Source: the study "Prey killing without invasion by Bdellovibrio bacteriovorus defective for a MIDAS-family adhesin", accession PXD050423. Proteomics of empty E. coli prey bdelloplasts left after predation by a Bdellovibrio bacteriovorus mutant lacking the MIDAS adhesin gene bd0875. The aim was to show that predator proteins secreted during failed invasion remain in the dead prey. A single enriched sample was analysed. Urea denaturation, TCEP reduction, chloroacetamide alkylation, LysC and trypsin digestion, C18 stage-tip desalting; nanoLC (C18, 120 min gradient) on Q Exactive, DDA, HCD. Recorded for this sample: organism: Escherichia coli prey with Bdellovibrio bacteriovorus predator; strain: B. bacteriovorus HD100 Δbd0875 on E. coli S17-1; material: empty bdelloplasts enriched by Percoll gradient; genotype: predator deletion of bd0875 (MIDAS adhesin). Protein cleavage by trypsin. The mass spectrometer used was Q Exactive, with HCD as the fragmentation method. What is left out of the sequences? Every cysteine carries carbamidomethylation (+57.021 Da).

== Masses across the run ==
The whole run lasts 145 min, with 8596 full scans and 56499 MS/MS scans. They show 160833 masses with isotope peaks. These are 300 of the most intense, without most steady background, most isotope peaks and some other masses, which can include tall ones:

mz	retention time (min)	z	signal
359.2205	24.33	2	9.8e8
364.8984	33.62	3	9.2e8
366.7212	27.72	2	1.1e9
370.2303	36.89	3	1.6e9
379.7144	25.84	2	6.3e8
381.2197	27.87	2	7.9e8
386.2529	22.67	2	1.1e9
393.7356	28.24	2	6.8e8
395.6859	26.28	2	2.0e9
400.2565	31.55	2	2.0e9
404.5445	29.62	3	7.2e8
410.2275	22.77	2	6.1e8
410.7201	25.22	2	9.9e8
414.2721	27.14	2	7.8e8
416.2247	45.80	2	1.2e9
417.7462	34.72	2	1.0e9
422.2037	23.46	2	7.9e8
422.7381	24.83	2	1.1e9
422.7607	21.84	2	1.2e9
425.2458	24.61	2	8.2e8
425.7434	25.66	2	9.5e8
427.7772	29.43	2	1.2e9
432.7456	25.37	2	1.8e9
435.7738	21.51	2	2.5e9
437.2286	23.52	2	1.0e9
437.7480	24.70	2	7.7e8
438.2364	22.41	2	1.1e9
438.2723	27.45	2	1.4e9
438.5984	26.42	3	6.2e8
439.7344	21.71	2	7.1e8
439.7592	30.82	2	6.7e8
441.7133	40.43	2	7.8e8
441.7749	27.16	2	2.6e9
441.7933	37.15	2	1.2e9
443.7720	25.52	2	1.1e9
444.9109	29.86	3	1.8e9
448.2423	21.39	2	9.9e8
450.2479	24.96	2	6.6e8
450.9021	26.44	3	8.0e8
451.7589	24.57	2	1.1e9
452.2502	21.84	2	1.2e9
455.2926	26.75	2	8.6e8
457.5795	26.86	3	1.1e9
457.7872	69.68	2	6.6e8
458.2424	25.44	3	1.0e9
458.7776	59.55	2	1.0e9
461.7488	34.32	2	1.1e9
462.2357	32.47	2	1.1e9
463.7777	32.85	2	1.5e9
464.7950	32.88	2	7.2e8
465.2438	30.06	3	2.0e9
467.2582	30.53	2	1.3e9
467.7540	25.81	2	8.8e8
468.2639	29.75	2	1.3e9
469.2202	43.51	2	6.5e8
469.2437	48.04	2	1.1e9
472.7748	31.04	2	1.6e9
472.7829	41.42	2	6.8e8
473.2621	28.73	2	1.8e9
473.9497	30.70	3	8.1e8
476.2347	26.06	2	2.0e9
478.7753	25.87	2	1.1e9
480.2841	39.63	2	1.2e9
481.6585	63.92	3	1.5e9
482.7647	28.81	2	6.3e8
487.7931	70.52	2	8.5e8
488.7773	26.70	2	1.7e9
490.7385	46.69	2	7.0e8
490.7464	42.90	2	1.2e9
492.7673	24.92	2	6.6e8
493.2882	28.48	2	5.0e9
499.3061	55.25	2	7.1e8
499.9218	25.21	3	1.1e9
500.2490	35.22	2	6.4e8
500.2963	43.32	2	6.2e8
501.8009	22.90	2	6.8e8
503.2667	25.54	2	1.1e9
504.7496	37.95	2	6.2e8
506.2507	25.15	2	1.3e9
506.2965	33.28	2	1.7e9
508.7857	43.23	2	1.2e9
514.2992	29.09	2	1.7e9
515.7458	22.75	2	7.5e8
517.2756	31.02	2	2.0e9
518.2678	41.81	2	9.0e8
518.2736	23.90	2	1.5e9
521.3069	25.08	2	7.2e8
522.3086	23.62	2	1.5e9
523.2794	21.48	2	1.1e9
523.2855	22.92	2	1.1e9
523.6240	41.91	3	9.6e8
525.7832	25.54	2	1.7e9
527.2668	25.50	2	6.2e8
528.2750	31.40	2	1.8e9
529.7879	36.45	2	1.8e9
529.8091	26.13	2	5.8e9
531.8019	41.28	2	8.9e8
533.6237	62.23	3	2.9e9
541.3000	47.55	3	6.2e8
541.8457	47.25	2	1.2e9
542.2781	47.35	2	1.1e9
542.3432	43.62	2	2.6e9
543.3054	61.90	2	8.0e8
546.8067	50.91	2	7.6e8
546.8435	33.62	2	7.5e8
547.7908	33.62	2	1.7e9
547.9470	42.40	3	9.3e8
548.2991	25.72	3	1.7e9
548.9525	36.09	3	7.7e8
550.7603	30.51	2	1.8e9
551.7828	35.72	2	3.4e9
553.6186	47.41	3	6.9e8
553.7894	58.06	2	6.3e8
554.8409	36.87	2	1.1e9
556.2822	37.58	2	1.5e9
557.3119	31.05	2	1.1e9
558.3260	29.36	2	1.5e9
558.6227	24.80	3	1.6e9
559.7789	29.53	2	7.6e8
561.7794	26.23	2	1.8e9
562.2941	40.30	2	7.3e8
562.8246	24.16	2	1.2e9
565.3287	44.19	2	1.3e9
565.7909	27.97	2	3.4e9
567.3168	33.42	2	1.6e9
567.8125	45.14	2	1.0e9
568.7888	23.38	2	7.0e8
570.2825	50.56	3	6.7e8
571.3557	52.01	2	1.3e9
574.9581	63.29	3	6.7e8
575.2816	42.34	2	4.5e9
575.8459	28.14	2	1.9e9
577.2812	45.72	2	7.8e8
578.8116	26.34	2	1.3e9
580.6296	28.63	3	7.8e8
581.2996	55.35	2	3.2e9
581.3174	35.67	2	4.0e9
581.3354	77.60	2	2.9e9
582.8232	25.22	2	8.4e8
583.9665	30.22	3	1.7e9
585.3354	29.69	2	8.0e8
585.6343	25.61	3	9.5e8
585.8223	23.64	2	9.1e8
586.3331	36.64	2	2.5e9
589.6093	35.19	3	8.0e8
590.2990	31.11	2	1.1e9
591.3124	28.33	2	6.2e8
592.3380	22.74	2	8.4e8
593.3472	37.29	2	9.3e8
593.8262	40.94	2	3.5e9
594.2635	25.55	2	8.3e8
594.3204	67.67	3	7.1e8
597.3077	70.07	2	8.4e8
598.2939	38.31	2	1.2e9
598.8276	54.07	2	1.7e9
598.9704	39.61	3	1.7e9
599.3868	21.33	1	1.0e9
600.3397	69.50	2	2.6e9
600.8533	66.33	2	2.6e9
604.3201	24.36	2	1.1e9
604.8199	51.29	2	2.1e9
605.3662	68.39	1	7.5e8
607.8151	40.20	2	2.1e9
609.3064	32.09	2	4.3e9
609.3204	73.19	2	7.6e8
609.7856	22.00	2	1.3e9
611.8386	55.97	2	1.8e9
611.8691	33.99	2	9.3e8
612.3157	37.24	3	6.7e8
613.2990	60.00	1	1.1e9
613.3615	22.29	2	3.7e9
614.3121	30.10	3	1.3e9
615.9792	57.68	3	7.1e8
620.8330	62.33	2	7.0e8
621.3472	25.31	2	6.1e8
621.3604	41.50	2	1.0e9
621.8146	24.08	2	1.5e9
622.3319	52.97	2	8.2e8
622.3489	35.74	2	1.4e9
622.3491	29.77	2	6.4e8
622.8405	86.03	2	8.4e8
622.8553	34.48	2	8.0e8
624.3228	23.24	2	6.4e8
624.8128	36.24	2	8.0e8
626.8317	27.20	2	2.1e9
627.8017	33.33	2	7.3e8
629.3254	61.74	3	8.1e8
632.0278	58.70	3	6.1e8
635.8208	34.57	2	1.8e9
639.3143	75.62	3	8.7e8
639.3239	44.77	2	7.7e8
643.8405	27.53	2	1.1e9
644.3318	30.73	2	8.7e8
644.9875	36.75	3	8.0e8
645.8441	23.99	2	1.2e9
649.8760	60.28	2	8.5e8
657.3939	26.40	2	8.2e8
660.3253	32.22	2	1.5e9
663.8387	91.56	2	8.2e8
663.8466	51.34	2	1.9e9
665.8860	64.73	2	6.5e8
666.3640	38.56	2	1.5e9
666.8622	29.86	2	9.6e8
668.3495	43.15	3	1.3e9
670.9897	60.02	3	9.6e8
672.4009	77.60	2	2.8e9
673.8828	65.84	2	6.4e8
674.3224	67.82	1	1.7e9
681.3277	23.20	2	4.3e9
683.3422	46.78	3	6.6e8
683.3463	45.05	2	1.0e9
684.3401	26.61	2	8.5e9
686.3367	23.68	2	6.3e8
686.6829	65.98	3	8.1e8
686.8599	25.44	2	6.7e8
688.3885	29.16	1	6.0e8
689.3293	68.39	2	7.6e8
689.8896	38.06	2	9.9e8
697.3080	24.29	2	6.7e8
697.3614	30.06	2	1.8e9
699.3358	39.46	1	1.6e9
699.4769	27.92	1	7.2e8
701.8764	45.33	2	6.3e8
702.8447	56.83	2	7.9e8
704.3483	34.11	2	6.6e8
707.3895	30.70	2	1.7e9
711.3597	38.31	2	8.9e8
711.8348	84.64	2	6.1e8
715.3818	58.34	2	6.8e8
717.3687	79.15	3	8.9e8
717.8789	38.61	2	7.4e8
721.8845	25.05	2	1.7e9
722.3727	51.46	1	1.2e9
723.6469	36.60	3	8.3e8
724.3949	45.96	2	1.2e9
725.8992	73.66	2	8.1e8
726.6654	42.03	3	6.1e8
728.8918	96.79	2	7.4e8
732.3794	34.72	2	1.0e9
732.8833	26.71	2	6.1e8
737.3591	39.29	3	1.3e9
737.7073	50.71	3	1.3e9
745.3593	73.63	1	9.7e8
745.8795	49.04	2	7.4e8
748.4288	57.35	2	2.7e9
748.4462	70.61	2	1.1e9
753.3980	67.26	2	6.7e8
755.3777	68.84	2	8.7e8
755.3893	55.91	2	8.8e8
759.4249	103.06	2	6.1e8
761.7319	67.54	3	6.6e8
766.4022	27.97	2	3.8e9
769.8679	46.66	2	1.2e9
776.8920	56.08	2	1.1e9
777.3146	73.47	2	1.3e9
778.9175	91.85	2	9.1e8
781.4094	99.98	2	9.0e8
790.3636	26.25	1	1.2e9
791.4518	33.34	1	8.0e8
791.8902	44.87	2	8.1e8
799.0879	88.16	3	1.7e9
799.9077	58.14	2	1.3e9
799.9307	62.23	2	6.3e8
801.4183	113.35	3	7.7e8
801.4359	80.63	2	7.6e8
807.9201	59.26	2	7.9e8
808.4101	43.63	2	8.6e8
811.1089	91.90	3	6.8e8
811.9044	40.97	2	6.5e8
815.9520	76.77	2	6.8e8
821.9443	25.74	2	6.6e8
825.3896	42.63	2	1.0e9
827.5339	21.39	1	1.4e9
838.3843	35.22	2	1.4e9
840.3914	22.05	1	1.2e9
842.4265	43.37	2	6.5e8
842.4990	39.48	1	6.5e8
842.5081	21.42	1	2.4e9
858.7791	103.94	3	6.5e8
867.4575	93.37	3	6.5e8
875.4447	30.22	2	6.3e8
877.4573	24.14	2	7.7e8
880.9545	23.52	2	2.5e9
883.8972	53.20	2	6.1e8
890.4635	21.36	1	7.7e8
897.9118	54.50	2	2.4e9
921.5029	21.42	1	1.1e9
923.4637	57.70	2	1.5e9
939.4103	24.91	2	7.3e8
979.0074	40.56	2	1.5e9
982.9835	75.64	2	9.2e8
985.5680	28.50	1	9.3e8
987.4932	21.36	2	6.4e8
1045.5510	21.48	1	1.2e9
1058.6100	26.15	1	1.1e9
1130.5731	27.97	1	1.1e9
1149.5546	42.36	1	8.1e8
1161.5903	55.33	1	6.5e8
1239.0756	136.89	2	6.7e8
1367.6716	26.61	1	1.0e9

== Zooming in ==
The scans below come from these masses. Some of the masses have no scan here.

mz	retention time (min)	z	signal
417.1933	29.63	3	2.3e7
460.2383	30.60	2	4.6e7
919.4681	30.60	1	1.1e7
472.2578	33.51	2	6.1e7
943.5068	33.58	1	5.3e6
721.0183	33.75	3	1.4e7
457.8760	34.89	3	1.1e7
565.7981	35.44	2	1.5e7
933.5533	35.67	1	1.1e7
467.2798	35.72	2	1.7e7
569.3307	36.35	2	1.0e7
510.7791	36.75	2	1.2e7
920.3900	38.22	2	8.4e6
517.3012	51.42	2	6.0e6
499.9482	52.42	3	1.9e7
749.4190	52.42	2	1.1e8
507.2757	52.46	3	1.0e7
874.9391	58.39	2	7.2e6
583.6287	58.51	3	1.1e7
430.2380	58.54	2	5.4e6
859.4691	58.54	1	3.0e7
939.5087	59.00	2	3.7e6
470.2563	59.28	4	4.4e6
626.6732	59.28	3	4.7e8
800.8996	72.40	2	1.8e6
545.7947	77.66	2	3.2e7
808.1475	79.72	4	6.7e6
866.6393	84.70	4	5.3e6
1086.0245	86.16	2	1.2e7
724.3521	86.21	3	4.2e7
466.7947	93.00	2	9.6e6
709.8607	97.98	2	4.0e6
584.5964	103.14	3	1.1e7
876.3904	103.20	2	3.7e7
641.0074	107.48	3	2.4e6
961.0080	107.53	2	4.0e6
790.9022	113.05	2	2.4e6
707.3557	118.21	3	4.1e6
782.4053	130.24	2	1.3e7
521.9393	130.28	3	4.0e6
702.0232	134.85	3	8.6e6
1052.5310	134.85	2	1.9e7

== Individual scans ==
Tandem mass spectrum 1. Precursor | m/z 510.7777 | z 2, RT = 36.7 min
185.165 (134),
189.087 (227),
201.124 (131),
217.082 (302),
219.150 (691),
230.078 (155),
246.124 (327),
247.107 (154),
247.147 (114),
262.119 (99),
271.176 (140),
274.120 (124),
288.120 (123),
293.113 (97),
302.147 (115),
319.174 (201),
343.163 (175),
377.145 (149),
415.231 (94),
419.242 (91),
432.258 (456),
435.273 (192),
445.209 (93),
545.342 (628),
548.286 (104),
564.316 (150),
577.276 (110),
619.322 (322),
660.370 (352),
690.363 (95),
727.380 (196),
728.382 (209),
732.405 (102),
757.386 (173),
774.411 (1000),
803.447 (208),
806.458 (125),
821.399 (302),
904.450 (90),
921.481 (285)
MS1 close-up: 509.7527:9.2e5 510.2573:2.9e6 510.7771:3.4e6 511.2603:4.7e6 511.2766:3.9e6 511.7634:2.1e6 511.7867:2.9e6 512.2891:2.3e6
Putative peptide: VFNDILGSR
Confidence: 99%
Other contenders: none
Peak identities: 219.150 -> a2 | 230.078 -> int(ND) | 247.147 -> b2 | 262.119 -> int(FN) | 302.147 -> y3-NH3 | 319.174 -> y3 | 343.163 -> int(NDI) | 377.145 -> int(FND) | 415.231 -> y4-NH3 | 432.258 -> y4 | 545.342 -> y5 | 660.370 -> y6 | 757.386 -> y7-NH3 | 774.411 -> y7 | 904.450 -> y8-NH3 | 921.481 -> y8

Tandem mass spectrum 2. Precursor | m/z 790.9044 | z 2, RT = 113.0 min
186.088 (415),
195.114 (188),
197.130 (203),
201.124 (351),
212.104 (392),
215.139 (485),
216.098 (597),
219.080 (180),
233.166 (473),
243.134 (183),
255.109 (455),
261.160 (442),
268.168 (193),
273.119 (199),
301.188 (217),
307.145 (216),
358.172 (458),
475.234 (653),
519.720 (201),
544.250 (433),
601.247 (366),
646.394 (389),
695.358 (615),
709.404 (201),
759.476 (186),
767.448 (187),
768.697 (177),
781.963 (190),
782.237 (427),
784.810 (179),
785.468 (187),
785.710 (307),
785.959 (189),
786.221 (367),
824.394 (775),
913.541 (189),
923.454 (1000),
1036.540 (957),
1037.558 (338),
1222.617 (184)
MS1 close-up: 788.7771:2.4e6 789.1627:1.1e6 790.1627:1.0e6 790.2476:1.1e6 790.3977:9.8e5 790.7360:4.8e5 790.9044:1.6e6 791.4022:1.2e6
Putative peptide: GQSMAQM(+15.99)ALSWLLK via the M+1 peak
Confidence: 65%
Other contenders: GQSM(+15.99)AQMALSWLLK via the M+1 peak (5%)
Peak identities for the first candidate: 186.088 -> b2 | 255.109 -> b3-H2O | 273.119 -> b3 | 646.394 -> y5 | 759.476 -> y6

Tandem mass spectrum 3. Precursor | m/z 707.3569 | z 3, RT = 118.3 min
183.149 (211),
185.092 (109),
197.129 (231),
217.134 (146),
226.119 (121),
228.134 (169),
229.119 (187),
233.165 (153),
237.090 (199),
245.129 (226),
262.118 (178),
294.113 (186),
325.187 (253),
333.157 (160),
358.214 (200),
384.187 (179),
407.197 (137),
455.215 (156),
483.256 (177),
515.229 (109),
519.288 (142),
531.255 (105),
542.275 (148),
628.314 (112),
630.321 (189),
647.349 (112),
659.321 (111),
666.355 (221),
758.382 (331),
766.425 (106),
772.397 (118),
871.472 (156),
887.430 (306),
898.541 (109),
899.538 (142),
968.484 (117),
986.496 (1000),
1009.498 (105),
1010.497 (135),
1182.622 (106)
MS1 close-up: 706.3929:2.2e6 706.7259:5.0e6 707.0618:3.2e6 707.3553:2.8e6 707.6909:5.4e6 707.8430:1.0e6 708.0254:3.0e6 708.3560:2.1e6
Putative peptide: VPGTQFQLDPVQAAFNIGAM(+15.99)
Confidence: 99%
Other contenders: none
Peak identities: 197.129 -> b2 | 237.090 -> y2 | 294.113 -> y3 | 325.187 -> int(PVQ) | 333.157 -> int(AFN) | 384.187 -> int(PGTQ) | 407.197 -> y4 | 483.256 -> b5 | 531.255 -> int(PGTQF) | 630.321 -> b6 | 758.382 -> b7 | 871.472 -> b8 | 968.484 -> b9-H2O | 986.496 -> b9 | 1182.622 -> b11

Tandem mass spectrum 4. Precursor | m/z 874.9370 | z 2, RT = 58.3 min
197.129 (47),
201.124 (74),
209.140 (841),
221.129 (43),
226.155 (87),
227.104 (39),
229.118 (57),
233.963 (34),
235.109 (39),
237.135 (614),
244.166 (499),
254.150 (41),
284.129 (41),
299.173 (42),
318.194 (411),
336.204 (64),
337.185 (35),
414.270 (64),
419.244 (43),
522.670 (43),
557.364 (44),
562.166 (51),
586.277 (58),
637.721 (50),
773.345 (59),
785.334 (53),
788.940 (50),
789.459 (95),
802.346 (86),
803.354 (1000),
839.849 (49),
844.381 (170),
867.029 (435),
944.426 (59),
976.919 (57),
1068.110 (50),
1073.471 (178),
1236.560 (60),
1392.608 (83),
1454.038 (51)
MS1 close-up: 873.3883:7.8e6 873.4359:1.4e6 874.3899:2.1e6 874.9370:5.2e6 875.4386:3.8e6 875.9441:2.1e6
Putative peptide: HVVTFNMDEYVGLPK
Confidence: 99%
Other contenders: none
Peak identities: 201.124 -> int(VT) | 209.140 -> a2 | 226.155 -> y2-H2O | 237.135 -> b2 | 244.166 -> y2 | 318.194 -> b3-H2O | 336.204 -> b3 | 414.270 -> y4 | 419.244 -> b4-H2O | 944.426 -> b8 | 1073.471 -> b9 | 1392.608 -> b12

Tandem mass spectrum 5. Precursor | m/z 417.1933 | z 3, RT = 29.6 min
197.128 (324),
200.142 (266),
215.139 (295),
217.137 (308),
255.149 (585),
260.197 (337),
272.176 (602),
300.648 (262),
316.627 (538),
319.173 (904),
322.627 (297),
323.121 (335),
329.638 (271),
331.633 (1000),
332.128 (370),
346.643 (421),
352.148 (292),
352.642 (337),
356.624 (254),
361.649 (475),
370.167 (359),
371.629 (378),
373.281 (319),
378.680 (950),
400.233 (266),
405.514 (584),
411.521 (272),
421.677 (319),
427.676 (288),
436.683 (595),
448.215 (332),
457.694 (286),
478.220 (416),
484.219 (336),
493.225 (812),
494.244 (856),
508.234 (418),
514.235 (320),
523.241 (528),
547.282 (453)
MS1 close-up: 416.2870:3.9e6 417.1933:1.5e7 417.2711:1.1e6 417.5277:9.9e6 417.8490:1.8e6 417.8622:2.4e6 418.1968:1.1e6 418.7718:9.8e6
Putative peptide: WILDHVEGSR plus a calcium ion in place of two protons (+37.947 Da), site not determined
Confidence: 40%
Other contenders: none
Peak identities: 272.176 -> a2 | 319.173 -> y3 | 352.148 -> b5(2+) | 411.521 -> precursor-NH3(3+) | 448.215 -> y4 | 523.241 -> y9-H2O(2+) | 547.282 -> y5

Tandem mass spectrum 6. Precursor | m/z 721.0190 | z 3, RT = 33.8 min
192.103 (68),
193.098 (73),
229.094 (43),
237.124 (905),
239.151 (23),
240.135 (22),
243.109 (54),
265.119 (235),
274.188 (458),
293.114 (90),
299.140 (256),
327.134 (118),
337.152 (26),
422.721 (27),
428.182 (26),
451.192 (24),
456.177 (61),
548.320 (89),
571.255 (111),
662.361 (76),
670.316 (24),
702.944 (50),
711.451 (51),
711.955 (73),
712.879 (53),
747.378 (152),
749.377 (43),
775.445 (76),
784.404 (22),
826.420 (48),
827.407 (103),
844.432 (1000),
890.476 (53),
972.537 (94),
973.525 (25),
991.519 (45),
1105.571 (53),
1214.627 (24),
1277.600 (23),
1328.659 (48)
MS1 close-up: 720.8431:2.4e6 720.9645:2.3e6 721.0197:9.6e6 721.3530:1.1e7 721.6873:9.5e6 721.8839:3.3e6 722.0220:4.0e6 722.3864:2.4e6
Putative peptide: TYYYEINNQKPPFNDVR
Confidence: 99%
Other contenders: none
Peak identities: 229.094 -> int(NN) | 237.124 -> a2 | 243.109 -> int(NQ) | 265.119 -> b2 | 274.188 -> y2 | 293.114 -> int(YE) | 299.140 -> int(YY-CO) | 327.134 -> int(YY) | 422.721 -> y7(2+) | 428.182 -> b3 | 456.177 -> int(YYE) | 571.255 -> int(PPFND) | 670.316 -> int(PPFNDV) | 747.378 -> y6 | 826.420 -> y7-H2O | 827.407 -> y7-NH3 | 844.432 -> y7 | 972.537 -> y8 | 1214.627 -> y10 | 1328.659 -> y11

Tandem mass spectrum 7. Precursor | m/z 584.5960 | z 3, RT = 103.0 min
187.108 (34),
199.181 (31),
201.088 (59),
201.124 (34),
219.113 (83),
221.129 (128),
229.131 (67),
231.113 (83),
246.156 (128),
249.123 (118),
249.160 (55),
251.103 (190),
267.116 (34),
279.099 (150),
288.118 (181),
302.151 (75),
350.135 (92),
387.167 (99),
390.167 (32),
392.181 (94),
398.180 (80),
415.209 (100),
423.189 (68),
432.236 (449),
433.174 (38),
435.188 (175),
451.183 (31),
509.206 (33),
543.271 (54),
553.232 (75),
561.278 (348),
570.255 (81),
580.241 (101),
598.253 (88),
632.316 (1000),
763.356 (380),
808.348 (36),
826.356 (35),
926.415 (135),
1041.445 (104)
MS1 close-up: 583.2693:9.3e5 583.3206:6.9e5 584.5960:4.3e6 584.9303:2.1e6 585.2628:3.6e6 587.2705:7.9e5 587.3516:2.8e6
Putative peptide: FTADYIDYMAEWAR
Confidence: 99%
Other contenders: none
Peak identities: 201.088 -> int(AE) | 221.129 -> a2 | 229.131 -> y2-NH3 | 231.113 -> b2-H2O | 246.156 -> y2 | 249.123 -> b2 | 251.103 -> int(DY-CO) | 279.099 -> int(DY) | 288.118 -> int(TAD) | 302.151 -> b3-H2O | 350.135 -> int(ADY) | 387.167 -> int(AEW) | 392.181 -> int(DYI) | 415.209 -> y3-NH3 | 432.236 -> y3 | 435.188 -> b4 | 451.183 -> int(TADY) | 543.271 -> y4-H2O | 561.278 -> y4 | 570.255 -> a5 | 580.241 -> b5-H2O | 598.253 -> b5 | 632.316 -> y5 | 763.356 -> y6 | 808.348 -> b7-H2O | 826.356 -> b7 | 926.415 -> y7 | 1041.445 -> y8

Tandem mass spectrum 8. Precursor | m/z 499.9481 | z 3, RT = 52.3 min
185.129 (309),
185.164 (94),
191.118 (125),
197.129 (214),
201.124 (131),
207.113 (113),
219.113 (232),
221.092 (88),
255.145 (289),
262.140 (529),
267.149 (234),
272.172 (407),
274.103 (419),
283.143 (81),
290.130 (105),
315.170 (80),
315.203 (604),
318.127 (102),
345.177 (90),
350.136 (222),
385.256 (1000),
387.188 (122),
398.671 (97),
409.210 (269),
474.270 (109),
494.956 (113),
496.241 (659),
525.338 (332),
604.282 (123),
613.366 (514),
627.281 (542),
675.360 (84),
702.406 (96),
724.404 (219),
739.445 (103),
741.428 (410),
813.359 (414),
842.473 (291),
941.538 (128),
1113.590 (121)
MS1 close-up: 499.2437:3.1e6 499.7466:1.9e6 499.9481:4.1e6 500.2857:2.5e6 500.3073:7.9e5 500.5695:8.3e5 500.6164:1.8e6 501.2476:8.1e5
Putative peptide: AVITGDVTQIDLPR
Confidence: 90%
Other contenders: none
Peak identities: 255.145 -> y2-NH3 | 272.172 -> y2 | 274.103 -> int(TGD) | 385.256 -> y3 | 387.188 -> int(ITGD) | 613.366 -> y5 | 724.404 -> y6-NH3 | 741.428 -> y6 | 842.473 -> y7 | 941.538 -> y8 | 1113.590 -> b11

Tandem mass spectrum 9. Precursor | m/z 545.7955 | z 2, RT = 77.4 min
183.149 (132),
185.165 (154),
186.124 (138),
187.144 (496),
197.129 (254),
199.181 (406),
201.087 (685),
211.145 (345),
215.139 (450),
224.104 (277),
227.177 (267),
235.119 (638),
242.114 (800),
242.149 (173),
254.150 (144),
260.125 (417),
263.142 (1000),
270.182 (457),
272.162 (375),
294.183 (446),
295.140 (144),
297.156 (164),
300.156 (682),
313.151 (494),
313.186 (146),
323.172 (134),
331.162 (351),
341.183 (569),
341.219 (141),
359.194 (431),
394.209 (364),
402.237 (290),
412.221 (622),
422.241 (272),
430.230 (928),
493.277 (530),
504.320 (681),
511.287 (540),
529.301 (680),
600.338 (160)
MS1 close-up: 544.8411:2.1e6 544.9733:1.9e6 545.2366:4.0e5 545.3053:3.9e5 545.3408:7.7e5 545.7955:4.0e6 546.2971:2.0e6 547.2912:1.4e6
Putative peptide: VASTAVVAEML
Confidence: 80%
Other contenders: none
Peak identities: 242.114 -> int(AST-H2O) | 254.150 -> int(TAV-H2O) | 260.125 -> int(AST) | 263.142 -> y2 | 270.182 -> int(AVV) | 272.162 -> int(TAV) | 300.156 -> int(VAE) | 331.162 -> int(ASTA) | 341.183 -> b4-H2O | 341.219 -> int(AVVA) | 359.194 -> b4 | 402.237 -> a5 | 412.221 -> b5-H2O | 430.230 -> b5 | 511.287 -> b6-H2O | 529.301 -> b6

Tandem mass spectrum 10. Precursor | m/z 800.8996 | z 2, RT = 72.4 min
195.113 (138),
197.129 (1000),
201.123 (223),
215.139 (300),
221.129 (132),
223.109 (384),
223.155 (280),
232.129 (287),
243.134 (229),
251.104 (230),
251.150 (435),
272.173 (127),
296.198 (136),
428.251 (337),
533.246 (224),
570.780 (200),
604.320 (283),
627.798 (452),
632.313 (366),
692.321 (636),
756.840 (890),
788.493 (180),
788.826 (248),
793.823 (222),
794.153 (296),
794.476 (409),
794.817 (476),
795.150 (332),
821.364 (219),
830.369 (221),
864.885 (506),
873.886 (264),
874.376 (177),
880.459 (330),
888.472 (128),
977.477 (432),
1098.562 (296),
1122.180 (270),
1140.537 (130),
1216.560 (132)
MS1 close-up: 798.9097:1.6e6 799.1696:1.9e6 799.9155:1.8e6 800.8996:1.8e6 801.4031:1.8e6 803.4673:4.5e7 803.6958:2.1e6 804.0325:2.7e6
Putative peptide: unidentified

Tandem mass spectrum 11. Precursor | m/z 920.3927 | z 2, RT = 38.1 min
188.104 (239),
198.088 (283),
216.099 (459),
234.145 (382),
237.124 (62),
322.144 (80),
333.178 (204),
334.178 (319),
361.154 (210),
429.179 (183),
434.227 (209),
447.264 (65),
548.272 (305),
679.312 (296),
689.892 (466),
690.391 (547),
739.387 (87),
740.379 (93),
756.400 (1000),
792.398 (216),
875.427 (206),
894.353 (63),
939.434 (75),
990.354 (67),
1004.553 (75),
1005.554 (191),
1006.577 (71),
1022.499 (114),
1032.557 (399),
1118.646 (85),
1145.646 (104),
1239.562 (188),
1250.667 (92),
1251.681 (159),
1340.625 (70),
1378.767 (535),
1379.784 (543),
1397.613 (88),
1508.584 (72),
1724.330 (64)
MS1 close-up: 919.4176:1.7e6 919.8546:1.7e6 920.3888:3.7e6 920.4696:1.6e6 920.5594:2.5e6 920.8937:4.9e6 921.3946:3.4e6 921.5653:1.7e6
Putative peptide: NTYGTGCFM(+15.99)LMNTGEK
Confidence: 90%
Other contenders: none
Peak identities: 188.104 -> a2 | 198.088 -> b2-H2O | 216.099 -> b2 | 322.144 -> int(TYG) | 333.178 -> y3 | 361.154 -> b3-H2O | 434.227 -> y4 | 548.272 -> y5 | 679.312 -> y6 | 792.398 -> y7 | 939.434 -> y8 | 1022.499 -> y9-CH4SO | 1239.562 -> y11-CH4SO

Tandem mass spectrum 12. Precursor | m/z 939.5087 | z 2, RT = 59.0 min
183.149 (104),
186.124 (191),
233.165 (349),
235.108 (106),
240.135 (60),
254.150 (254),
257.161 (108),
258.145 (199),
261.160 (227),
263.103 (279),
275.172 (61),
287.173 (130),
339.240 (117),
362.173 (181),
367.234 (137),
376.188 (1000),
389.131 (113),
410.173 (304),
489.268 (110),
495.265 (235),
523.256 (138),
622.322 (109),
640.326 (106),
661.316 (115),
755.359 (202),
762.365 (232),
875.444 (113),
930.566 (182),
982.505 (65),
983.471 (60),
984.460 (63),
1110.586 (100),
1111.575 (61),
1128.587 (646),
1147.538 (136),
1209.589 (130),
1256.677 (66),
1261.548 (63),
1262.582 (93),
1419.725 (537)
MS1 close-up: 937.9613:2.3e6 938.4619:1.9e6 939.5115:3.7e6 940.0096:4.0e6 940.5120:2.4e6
Putative peptide: IFDFVKPGVITGDDVQK
Confidence: 99%
Other contenders: none
Peak identities: 233.165 -> a2 | 235.108 -> int(FD-CO) | 254.150 -> int(PGV) | 257.161 -> y2-H2O | 258.145 -> y2-NH3 | 261.160 -> b2 | 263.103 -> int(FD) | 275.172 -> y2 | 362.173 -> int(DFV) | 367.234 -> int(PGVI) | 376.188 -> b3 | 389.131 -> int(TGDD) | 410.173 -> int(FDF) | 489.268 -> y4 | 495.265 -> a4 | 523.256 -> b4 | 622.322 -> b5 | 661.316 -> y6 | 762.365 -> y7 | 875.444 -> y8 | 1110.586 -> y11-H2O | 1111.575 -> y11-NH3 | 1128.587 -> y11 | 1256.677 -> y12

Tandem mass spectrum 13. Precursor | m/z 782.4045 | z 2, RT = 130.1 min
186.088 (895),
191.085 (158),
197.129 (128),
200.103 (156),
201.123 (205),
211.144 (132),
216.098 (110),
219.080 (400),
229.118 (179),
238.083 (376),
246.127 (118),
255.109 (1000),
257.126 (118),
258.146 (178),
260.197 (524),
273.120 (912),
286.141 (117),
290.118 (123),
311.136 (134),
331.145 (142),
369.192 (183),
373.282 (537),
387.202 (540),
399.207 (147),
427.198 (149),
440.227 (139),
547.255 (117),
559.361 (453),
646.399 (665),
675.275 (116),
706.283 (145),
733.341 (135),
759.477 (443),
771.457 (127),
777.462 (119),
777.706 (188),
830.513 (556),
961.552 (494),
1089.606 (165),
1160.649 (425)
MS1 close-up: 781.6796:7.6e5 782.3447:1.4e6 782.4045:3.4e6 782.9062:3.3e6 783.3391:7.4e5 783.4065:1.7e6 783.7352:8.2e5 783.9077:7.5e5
Putative peptide: GQSMAQMALSWLLK
Confidence: 99%
Other contenders: none
Peak identities: 186.088 -> b2 | 191.085 -> int(SM-CO) | 200.103 -> int(AQ) | 201.123 -> int(LS) | 216.098 -> int(QS) | 219.080 -> int(SM) | 255.109 -> b3-H2O | 260.197 -> y2 | 273.120 -> b3 | 290.118 -> int(SMA) | 331.145 -> int(MAQ) | 369.192 -> int(LSW-H2O) | 373.282 -> y3 | 387.202 -> int(LSW) | 559.361 -> y4 | 646.399 -> y5 | 759.477 -> y6 | 830.513 -> y7 | 961.552 -> y8 | 1089.606 -> y9 | 1160.649 -> y10

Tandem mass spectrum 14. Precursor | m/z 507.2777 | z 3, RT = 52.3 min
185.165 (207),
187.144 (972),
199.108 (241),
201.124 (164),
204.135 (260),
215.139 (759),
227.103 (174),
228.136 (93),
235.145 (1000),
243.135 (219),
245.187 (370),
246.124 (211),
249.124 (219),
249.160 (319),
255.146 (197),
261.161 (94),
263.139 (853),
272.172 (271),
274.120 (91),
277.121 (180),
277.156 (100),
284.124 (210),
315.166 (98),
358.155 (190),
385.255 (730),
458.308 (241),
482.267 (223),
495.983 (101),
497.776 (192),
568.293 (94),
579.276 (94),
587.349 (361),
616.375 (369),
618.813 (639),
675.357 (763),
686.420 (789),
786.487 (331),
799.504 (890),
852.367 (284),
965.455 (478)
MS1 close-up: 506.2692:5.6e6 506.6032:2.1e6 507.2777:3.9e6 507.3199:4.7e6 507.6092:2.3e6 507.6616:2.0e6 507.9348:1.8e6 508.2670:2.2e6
Putative peptide: AVITGDVTQIDLPR with a sodium ion in place of a proton (+21.982 Da); the site is not settled
Confidence: 40%
Other contenders: none
Peak identities: 255.146 -> y2-NH3 | 272.172 -> y2 | 385.255 -> y3 | 482.267 -> y4-H2O | 568.293 -> y10(2+) | 579.276 -> b6 | 618.813 -> y11(2+) | 675.357 -> y12(2+)

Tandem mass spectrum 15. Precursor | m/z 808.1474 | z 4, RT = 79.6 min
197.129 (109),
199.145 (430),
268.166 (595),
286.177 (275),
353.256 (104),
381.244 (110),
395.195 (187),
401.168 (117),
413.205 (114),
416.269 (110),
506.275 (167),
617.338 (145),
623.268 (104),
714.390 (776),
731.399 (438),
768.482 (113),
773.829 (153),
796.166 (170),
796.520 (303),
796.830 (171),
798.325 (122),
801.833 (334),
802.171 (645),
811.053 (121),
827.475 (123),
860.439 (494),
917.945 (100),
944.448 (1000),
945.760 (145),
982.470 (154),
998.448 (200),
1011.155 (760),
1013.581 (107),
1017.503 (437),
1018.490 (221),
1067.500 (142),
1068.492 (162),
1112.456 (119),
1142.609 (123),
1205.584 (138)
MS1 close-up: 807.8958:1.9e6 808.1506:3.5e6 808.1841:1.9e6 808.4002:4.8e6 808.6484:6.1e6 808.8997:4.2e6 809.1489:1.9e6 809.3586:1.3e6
Putative peptide: VVSLPSTDIFDAQDEEYRESVLPSNVAAR with a sodium ion in place of a proton (+21.982 Da); the site is not settled
Confidence: 40%
Other contenders: none
Peak identities: 199.145 -> b2 | 268.166 -> b3-H2O | 286.177 -> b3 | 381.244 -> b4-H2O | 416.269 -> y4 | 617.338 -> y6 | 714.390 -> y7 | 731.399 -> y13(2+) | 827.475 -> y8 | 860.439 -> y15(2+) | 917.945 -> y16(2+) | 944.448 -> y25(3+) | 1011.155 -> y27(3+) | 1013.581 -> y10 | 1017.503 -> y18(2+) | 1142.609 -> y11

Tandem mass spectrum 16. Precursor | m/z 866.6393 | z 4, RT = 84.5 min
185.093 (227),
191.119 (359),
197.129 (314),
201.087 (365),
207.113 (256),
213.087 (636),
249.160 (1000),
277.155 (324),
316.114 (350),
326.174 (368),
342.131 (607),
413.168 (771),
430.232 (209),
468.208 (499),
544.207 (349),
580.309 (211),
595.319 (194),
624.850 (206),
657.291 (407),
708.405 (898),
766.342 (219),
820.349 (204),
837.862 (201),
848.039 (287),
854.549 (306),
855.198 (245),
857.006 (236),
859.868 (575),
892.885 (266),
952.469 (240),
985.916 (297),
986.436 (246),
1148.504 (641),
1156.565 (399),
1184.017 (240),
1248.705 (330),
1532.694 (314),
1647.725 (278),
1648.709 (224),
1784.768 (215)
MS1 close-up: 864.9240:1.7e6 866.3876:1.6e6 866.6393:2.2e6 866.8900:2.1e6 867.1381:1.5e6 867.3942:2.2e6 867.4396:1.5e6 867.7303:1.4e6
Putative peptide: IYPDEAMLYAPVEWHDCSEGFEDIRYEK via the M+1 peak
Confidence: 90%
Other contenders: none
Peak identities: 249.160 -> a2 | 277.155 -> b2 | 316.114 -> int(DEA) | 326.174 -> int(PVE) | 342.131 -> int(PDE) | 413.168 -> int(PDEA) | 544.207 -> int(PDEAM) | 595.319 -> y4 | 657.291 -> int(PDEAML) | 708.405 -> y5 | 820.349 -> b7 | 892.885 -> y14(2+) | 952.469 -> y7 | 985.916 -> y15(2+) | 1148.504 -> y18(2+) | 1156.565 -> y9 | 1184.017 -> y19(2+) | 1532.694 -> y12 | 1647.725 -> y13 | 1784.768 -> y14

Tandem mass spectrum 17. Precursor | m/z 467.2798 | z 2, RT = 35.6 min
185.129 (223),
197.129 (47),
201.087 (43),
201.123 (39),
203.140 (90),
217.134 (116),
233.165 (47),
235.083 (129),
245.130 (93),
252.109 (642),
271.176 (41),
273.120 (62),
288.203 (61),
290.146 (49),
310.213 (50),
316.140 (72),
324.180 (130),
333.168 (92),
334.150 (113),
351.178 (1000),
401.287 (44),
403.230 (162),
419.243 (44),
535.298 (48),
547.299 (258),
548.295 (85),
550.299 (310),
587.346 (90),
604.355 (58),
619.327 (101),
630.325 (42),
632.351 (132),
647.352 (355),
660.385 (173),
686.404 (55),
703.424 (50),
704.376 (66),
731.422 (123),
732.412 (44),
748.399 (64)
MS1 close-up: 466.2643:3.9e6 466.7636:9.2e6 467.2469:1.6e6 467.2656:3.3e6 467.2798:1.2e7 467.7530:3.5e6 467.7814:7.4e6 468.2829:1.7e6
Putative peptide: NHVPVLAIA
Confidence: 99%
Other contenders: none
Peak identities: 185.129 -> y2-H2O | 197.129 -> int(VP) | 203.140 -> y2 | 235.083 -> b2-NH3 | 252.109 -> b2 | 310.213 -> int(PVL) | 333.168 -> b3-H2O | 334.150 -> b3-NH3 | 351.178 -> b3 | 547.299 -> b5 | 660.385 -> b6 | 703.424 -> a7 | 731.422 -> b7

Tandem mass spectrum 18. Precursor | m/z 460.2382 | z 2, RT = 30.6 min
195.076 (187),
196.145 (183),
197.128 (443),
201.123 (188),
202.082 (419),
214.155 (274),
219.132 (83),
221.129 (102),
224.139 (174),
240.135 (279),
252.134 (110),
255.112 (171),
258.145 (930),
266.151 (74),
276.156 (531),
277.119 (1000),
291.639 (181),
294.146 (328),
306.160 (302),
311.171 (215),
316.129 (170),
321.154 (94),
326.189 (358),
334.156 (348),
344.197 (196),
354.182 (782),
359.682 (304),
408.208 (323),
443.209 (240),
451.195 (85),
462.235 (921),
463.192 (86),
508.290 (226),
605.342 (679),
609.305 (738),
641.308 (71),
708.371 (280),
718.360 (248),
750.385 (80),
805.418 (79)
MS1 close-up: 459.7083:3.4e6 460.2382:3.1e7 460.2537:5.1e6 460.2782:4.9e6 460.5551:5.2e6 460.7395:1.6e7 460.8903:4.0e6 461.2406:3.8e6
Putative peptide: NPVFWEK
Confidence: 99%
Other contenders: none
Peak identities: 195.076 -> b2-NH3 | 258.145 -> y2-H2O | 276.156 -> y2 | 294.146 -> b3-NH3 | 311.171 -> b3 | 344.197 -> int(PVF) | 462.235 -> y3 | 609.305 -> y4 | 708.371 -> y5 | 805.418 -> y6

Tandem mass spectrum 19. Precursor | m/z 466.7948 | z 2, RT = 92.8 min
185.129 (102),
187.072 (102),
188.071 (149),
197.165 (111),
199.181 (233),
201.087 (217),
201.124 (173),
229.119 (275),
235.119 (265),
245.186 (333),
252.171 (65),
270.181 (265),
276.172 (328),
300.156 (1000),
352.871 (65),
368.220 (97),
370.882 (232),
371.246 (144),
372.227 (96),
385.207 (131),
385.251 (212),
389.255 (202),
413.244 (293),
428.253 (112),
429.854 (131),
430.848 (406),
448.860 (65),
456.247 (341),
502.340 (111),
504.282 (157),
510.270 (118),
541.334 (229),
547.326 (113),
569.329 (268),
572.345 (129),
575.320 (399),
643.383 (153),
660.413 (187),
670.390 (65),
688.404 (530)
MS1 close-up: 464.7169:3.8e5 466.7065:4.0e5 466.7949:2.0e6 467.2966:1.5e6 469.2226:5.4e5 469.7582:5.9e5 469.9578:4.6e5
Putative peptide: FKLDALLI
Confidence: 98%
Other contenders: none
Peak identities: 245.186 -> y2 | 276.172 -> b2 | 300.156 -> int(LDA) | 371.246 -> b3-H2O | 372.227 -> b3-NH3 | 389.255 -> b3 | 428.253 -> int(KLDA) | 504.282 -> b4 | 547.326 -> a5 | 575.320 -> b5 | 660.413 -> a6 | 670.390 -> b6-H2O | 688.404 -> b6

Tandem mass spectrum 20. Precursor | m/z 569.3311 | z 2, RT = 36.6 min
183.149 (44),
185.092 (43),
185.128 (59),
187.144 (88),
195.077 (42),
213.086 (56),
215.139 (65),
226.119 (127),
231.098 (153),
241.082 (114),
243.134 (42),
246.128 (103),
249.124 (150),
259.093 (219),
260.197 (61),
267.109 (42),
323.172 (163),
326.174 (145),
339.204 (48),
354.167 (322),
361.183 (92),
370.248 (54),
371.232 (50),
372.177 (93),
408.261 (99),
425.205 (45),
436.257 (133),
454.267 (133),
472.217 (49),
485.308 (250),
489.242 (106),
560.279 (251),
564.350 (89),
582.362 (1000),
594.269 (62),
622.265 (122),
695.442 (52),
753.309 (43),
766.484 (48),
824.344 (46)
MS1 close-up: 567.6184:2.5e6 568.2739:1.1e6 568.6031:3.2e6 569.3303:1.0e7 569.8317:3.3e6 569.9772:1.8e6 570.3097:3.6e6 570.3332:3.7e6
Putative peptide: EELAIPPQIK
Confidence: 99%
Other contenders: none
Peak identities: 185.128 -> int(LA) | 215.139 -> int(EL-CO) | 226.119 -> int(PQ) | 231.098 -> a2 | 241.082 -> b2-H2O | 243.134 -> int(EL) | 259.093 -> b2 | 260.197 -> y2 | 323.172 -> int(PPQ) | 339.204 -> int(PQI) | 354.167 -> b3-H2O | 370.248 -> y3-H2O | 371.232 -> y3-NH3 | 372.177 -> b3 | 425.205 -> b4-H2O | 436.257 -> int(IPPQ) | 485.308 -> y4 | 582.362 -> y5 | 695.442 -> y6 | 766.484 -> y7

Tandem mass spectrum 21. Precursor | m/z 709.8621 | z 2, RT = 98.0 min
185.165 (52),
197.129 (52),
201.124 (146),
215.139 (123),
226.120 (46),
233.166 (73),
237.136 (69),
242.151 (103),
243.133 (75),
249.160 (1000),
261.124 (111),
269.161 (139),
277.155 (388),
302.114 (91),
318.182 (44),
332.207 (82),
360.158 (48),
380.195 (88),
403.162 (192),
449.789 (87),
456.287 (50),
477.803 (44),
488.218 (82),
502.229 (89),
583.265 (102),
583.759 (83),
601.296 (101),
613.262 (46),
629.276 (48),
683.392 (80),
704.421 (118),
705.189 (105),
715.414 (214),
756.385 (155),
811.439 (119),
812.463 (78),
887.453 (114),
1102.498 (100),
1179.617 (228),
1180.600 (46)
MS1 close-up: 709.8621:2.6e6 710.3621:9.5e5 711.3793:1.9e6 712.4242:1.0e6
Putative peptide: YIVTWDMLQIH
Confidence: 55%
Other contenders: none
Peak identities: 249.160 -> a2 | 269.161 -> y2 | 277.155 -> b2 | 360.158 -> int(DML) | 380.195 -> y3-NH3 | 403.162 -> int(TWD) | 488.218 -> int(DMLQ) | 502.229 -> int(VTWD) | 756.385 -> y6

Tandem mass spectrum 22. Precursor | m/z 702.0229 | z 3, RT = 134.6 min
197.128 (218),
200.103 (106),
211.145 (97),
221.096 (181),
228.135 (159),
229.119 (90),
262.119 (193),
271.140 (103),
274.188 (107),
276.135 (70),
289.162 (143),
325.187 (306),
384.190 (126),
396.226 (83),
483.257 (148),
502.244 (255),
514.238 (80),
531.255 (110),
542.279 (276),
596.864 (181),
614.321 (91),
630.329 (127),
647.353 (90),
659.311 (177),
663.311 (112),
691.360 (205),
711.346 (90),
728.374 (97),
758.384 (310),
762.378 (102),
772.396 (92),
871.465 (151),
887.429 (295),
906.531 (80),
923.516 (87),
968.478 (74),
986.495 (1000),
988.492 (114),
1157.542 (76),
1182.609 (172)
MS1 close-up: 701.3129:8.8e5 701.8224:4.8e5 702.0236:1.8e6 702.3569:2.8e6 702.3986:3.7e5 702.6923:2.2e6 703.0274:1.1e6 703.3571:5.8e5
Compared with scan 3, this peptide measures about 16.00 Da lighter. Shared peaks include that scan's b2, b5, b6, b7, b8, b9 and b11.
Putative peptide: VPGTQFQLDPVQAAFNIGAM
Confidence: 90%
Other contenders: none
Peak identities: 197.128 -> b2 | 221.096 -> y2 | 271.140 -> int(QAA) | 325.187 -> int(PVQ) | 384.190 -> int(PGTQ) | 396.226 -> int(PVQA) | 483.257 -> b5 | 531.255 -> int(PGTQF) | 630.329 -> b6 | 659.311 -> int(PGTQFQ) | 758.384 -> b7 | 871.465 -> b8 | 968.478 -> b9-H2O | 986.495 -> b9 | 1182.609 -> b11

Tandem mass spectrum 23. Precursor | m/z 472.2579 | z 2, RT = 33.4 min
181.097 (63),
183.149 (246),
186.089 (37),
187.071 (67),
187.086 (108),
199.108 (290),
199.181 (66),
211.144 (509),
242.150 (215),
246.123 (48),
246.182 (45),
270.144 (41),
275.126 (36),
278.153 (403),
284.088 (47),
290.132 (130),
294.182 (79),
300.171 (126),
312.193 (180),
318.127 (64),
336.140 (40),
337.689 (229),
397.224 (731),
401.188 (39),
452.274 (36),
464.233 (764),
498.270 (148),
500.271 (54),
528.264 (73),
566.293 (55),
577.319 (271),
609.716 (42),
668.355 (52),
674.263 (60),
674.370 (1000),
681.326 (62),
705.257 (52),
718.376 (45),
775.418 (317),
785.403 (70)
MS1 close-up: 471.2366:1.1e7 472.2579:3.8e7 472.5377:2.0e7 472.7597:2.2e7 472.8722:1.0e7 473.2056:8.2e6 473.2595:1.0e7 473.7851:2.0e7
Putative peptide: APTPLWMK
Confidence: 99%
Other contenders: none
Peak identities: 181.097 -> int(PT-H2O) | 183.149 -> int(PL-CO) | 199.108 -> int(PT) | 211.144 -> int(PL) | 242.150 -> a3 | 270.144 -> b3 | 278.153 -> y2 | 290.132 -> int(WM-CO) | 294.182 -> int(TPL-H2O) | 300.171 -> int(LW) | 312.193 -> int(TPL) | 318.127 -> int(WM) | 337.689 -> y5(2+) | 397.224 -> int(PLW) | 464.233 -> y3 | 498.270 -> int(TPLW) | 528.264 -> int(PLWM) | 577.319 -> y4 | 674.370 -> y5 | 775.418 -> y6

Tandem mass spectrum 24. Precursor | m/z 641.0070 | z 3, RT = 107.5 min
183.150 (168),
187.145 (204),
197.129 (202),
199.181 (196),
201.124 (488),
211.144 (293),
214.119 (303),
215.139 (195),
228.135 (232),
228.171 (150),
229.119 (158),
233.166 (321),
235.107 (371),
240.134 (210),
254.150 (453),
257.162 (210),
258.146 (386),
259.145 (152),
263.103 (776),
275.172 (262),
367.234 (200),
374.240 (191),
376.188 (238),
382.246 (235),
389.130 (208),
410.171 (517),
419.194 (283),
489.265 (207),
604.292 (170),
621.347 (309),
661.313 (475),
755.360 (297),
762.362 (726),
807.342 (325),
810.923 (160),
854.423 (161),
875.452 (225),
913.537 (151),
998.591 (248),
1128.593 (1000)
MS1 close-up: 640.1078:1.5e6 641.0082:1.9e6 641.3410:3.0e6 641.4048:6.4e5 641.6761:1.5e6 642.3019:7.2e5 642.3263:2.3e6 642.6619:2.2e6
Compared with scan 12, the neutral mass is about 43.00 Da heavier. Shared peaks include scan 12's y2, y4, y6, y7, y8 and y11. Moved by the same mass: that scan's b3 to 419.194.
Putative peptide: (+43.01)-IFDFVKPGVITGDDVQK
Confidence: 90%
Other contenders: none
Peak identities: 254.150 -> int(PGV) | 257.162 -> y2-H2O | 258.146 -> y2-NH3 | 275.172 -> y2 | 367.234 -> int(PGVI) | 374.240 -> y3 | 382.246 -> int(VKPG) | 389.130 -> int(TGDD) | 410.171 -> int(FDF) | 419.194 -> b3 | 489.265 -> y4 | 604.292 -> y5 | 661.313 -> y6 | 762.362 -> y7 | 875.452 -> y8 | 1128.593 -> y11

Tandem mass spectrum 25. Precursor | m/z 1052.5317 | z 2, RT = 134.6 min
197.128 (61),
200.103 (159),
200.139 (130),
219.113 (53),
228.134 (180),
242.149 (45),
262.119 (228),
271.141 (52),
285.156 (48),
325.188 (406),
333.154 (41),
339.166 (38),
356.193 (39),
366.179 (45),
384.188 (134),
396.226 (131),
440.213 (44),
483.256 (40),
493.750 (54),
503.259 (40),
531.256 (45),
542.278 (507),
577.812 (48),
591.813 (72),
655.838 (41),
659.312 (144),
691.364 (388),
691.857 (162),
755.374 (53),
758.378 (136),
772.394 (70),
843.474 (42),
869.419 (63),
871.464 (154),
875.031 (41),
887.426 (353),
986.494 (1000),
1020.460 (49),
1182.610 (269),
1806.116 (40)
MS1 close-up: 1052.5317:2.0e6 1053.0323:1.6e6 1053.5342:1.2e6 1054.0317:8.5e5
The same neutral mass as scan 22, at another charge and at about the same time. Recurring here: scan 22's b2, b5, b7, b8, b9 and b11.
Putative peptide: VPGTQFQLDPVQAAFNIGAM
Confidence: 90%
Other contenders: none
Peak identities: 197.128 -> b2 | 242.149 -> int(IGA) | 271.141 -> int(QAA) | 285.156 -> int(NIG) | 325.188 -> int(PVQ) | 333.154 -> int(AFN) | 356.193 -> int(NIGA) | 384.188 -> int(PGTQ) | 396.226 -> int(PVQA) | 440.213 -> int(DPVQ) | 483.256 -> b5 | 531.256 -> int(PGTQF) | 659.312 -> int(PGTQFQ) | 758.378 -> b7 | 843.474 -> a8 | 871.464 -> b8 | 986.494 -> b9 | 1182.610 -> b11

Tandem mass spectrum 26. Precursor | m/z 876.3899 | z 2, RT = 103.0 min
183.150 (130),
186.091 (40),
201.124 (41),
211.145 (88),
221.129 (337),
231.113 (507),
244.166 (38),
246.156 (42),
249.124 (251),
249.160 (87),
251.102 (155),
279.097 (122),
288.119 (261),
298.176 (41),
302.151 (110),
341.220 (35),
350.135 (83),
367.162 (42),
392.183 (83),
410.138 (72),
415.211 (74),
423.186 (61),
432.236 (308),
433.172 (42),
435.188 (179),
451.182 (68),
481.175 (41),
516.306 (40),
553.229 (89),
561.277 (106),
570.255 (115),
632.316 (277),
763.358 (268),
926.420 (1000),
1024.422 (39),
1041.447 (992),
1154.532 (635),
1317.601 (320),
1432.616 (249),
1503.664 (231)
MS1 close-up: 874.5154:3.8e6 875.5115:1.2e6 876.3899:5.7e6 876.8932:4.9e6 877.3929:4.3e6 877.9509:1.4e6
The same neutral mass as scan 7, at another charge and at about the same time. Shared peaks include that scan's b4, y2, y3, y4, y5, y6, y7 and y8.
Putative peptide: FTADYIDYMAEWAR
Confidence: 99%
Other contenders: none
Peak identities: 221.129 -> a2 | 231.113 -> b2-H2O | 246.156 -> y2 | 249.124 -> b2 | 251.102 -> int(DY-CO) | 279.097 -> int(DY) | 288.119 -> int(TAD) | 302.151 -> b3-H2O | 350.135 -> int(ADY) | 392.183 -> int(DYI) | 410.138 -> int(DYM) | 415.211 -> y3-NH3 | 432.236 -> y3 | 435.188 -> b4 | 451.182 -> int(TADY) | 481.175 -> int(DYMA) | 561.277 -> y4 | 632.316 -> y5 | 763.358 -> y6 | 926.420 -> y7 | 1024.422 -> y8-NH3 | 1041.447 -> y8 | 1154.532 -> y9 | 1317.601 -> y10 | 1432.616 -> y11 | 1503.664 -> y12

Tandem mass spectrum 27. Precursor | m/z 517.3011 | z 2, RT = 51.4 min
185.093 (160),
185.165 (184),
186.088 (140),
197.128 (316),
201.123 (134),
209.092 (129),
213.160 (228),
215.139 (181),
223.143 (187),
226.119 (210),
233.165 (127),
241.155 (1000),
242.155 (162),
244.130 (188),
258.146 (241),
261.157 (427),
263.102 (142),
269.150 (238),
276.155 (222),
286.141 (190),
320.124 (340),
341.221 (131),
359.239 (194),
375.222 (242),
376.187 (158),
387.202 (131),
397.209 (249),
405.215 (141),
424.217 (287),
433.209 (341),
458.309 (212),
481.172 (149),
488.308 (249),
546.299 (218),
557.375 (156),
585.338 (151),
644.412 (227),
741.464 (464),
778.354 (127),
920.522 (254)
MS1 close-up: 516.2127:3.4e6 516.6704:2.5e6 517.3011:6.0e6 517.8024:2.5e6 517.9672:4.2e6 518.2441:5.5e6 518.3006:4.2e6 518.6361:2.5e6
Putative peptide: IGDFILVEK
Confidence: 99%
Other contenders: none
Peak identities: 258.146 -> a3 | 276.155 -> y2 | 286.141 -> b3 | 320.124 -> int(GDF) | 375.222 -> y3 | 376.187 -> int(DFI) | 405.215 -> a4 | 433.209 -> b4 | 488.308 -> y4 | 546.299 -> b5 | 920.522 -> y8

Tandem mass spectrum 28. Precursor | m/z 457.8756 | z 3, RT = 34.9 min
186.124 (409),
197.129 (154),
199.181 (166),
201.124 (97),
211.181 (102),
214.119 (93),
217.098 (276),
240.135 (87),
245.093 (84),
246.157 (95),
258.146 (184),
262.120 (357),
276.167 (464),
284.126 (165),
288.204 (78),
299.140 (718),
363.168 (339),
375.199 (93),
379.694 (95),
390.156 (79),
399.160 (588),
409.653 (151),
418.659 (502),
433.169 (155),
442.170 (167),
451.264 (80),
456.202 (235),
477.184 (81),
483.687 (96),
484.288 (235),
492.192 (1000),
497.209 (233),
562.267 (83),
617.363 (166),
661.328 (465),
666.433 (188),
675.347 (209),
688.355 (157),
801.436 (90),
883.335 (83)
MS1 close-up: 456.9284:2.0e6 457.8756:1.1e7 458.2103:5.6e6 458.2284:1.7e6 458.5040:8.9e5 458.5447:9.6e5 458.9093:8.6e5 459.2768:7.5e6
Putative peptide: no confident match

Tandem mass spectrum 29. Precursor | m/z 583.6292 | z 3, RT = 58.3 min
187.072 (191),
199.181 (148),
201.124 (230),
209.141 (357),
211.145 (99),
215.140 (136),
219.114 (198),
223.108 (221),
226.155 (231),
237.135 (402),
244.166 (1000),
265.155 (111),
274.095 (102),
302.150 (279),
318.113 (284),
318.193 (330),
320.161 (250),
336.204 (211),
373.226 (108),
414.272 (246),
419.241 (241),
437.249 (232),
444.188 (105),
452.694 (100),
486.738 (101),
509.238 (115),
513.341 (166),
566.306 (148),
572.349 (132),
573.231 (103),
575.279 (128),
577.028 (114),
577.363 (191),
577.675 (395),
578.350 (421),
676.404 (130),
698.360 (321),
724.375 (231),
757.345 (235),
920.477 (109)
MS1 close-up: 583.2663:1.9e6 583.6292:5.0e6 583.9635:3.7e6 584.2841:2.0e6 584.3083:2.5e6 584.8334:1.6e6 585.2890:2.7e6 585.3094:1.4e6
The same neutral mass as scan 4, in a different charge state and at about the same time. Recurring here: that scan's b2, b3, y2 and y4.
Putative peptide: HVVTFNMDEYVGLPK
Confidence: 99%
Other contenders: none
Peak identities: 201.124 -> int(VT) | 209.141 -> a2 | 211.145 -> int(LP) | 226.155 -> y2-H2O | 237.135 -> b2 | 244.166 -> y2 | 318.193 -> b3-H2O | 320.161 -> int(YVG) | 336.204 -> b3 | 414.272 -> y4 | 419.241 -> b4-H2O | 437.249 -> b4 | 513.341 -> y5 | 566.306 -> b5-H2O | 676.404 -> y6 | 698.360 -> b6 | 920.477 -> y8

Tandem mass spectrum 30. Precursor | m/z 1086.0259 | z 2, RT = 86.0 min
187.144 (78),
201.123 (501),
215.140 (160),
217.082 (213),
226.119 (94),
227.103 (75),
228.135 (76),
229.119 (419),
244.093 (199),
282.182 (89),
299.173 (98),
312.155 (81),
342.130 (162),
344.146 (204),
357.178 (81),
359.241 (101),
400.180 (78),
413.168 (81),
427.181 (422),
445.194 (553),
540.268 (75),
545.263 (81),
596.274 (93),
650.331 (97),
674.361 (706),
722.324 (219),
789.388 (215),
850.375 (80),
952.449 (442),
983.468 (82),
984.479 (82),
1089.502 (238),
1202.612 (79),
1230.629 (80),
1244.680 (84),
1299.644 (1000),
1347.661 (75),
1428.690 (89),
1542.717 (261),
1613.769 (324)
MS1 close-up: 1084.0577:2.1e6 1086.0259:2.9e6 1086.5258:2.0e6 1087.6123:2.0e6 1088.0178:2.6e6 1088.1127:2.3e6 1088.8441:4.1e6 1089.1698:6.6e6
Putative peptide: DLDTIANEPLHYDWEALR
Confidence: 99%
Other contenders: none
Peak identities: 187.144 -> int(TI-CO) | 201.123 -> a2 | 215.140 -> int(TI) | 217.082 -> int(DT) | 227.103 -> int(EP) | 229.119 -> b2 | 244.093 -> int(NE) | 299.173 -> int(IAN) | 344.146 -> b3 | 359.241 -> y3 | 427.181 -> b4-H2O | 445.194 -> b4 | 540.268 -> b5-H2O | 650.331 -> y10(2+) | 674.361 -> y5 | 789.388 -> y6 | 952.449 -> y7 | 1089.502 -> y8 | 1202.612 -> y9 | 1299.644 -> y10 | 1428.690 -> y11 | 1542.717 -> y12 | 1613.769 -> y13

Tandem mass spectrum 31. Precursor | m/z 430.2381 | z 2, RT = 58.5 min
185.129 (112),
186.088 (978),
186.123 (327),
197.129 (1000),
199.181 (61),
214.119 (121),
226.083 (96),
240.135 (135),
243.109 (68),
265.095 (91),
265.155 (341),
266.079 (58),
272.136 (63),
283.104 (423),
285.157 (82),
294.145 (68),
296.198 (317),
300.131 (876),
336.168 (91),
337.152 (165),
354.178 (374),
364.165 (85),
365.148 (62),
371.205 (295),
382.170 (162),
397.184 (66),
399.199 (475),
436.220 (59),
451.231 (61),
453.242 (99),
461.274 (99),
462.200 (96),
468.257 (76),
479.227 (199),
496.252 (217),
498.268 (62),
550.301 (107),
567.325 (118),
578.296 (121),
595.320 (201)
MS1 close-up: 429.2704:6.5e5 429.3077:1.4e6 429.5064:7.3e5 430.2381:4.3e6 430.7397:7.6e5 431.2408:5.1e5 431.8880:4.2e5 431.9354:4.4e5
Putative peptide: GQNVPVVF
Confidence: 95%
Other contenders: none
Peak identities: 186.088 -> b2 | 186.123 -> int(NV-CO) | 197.129 -> int(VP) | 214.119 -> int(NV) | 243.109 -> int(QN) | 265.155 -> y2 | 272.136 -> a3 | 283.104 -> b3-NH3 | 296.198 -> int(VPV) | 300.131 -> b3 | 371.205 -> a4 | 382.170 -> b4-NH3 | 399.199 -> b4 | 461.274 -> y4 | 468.257 -> a5 | 479.227 -> b5-NH3 | 496.252 -> b5 | 567.325 -> a6 | 578.296 -> b6-NH3 | 595.320 -> b6

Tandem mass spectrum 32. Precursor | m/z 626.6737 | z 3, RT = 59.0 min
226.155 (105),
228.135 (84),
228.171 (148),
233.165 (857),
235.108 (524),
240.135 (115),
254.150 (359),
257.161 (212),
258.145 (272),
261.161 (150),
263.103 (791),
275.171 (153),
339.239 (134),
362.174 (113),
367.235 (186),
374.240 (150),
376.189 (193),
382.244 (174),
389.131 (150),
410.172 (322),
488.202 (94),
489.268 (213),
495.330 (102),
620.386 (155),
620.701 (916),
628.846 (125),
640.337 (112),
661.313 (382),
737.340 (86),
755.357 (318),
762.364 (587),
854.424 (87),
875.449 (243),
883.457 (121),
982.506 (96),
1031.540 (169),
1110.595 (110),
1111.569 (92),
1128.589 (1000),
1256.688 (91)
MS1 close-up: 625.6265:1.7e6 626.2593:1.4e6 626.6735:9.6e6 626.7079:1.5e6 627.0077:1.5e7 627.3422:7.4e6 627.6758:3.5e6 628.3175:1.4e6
Same neutral mass as scan 12, in a different charge state and at about the same time. Shared peaks include scan 12's b3, y2, y4, y6, y7, y8, y11 and y12.
Putative peptide: IFDFVKPGVITGDDVQK
Confidence: 99%
Other contenders: none
Peak identities: 226.155 -> int(KP) | 228.135 -> int(VQ) | 228.171 -> int(VK) | 233.165 -> a2 | 235.108 -> int(FD-CO) | 254.150 -> int(PGV) | 257.161 -> y2-H2O | 258.145 -> y2-NH3 | 261.161 -> b2 | 263.103 -> int(FD) | 275.171 -> y2 | 362.174 -> int(DFV) | 367.235 -> int(PGVI) | 374.240 -> y3 | 376.189 -> b3 | 382.244 -> int(VKPG) | 389.131 -> int(TGDD) | 410.172 -> int(FDF) | 489.268 -> y4 | 628.846 -> y12(2+) | 661.313 -> y6 | 762.364 -> y7 | 875.449 -> y8 | 1031.540 -> y10 | 1111.569 -> y11-NH3 | 1128.589 -> y11 | 1256.688 -> y12

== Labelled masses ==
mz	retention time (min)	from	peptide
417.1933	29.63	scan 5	WILDHVEGSR + a calcium ion in place of two protons (+37.947 Da) (site open) (only a guess)
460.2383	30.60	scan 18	NPVFWEK
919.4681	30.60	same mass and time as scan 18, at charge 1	NPVFWEK
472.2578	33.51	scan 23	APTPLWMK
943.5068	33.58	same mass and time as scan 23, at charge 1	APTPLWMK
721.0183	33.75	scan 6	TYYYEINNQKPPFNDVR
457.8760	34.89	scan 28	unassigned
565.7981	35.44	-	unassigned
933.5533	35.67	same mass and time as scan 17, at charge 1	NHVPVLAIA
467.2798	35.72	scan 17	NHVPVLAIA
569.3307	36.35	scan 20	EELAIPPQIK
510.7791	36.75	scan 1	VFNDILGSR
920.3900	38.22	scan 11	NTYGTGCFM(+15.99)LMNTGEK
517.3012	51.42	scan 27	IGDFILVEK
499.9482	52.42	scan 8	AVITGDVTQIDLPR
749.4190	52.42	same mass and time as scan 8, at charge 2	AVITGDVTQIDLPR
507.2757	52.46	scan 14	AVITGDVTQIDLPR and a sodium ion in place of a proton (+21.982 Da), position not fixed by the fragments (only a guess)
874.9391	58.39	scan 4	HVVTFNMDEYVGLPK
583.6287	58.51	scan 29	HVVTFNMDEYVGLPK
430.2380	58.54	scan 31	GQNVPVVF
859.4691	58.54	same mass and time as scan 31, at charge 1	GQNVPVVF
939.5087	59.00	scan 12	IFDFVKPGVITGDDVQK
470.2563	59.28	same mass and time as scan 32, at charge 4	IFDFVKPGVITGDDVQK
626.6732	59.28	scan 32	IFDFVKPGVITGDDVQK
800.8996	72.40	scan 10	unassigned
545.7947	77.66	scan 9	VASTAVVAEML (uncertain)
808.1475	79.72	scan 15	VVSLPSTDIFDAQDEEYRESVLPSNVAAR, carrying a sodium ion in place of a proton (+21.982 Da) at an undetermined site (only a guess)
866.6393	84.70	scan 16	IYPDEAMLYAPVEWHDCSEGFEDIRYEK via the M+1 peak
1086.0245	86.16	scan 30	DLDTIANEPLHYDWEALR
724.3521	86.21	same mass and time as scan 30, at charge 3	DLDTIANEPLHYDWEALR
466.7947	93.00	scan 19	FKLDALLI
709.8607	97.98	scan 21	YIVTWDMLQIH (uncertain)
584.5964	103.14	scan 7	FTADYIDYMAEWAR
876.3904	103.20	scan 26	FTADYIDYMAEWAR
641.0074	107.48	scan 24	(+43.01)-IFDFVKPGVITGDDVQK
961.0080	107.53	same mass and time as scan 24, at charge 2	(+43.01)-IFDFVKPGVITGDDVQK
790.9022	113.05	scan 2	GQSMAQM(+15.99)ALSWLLK via the M+1 peak (uncertain)
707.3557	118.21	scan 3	VPGTQFQLDPVQAAFNIGAM(+15.99)
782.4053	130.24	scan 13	GQSMAQMALSWLLK
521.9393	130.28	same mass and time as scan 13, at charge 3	GQSMAQMALSWLLK
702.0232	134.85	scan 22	VPGTQFQLDPVQAAFNIGAM
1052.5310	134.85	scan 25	VPGTQFQLDPVQAAFNIGAM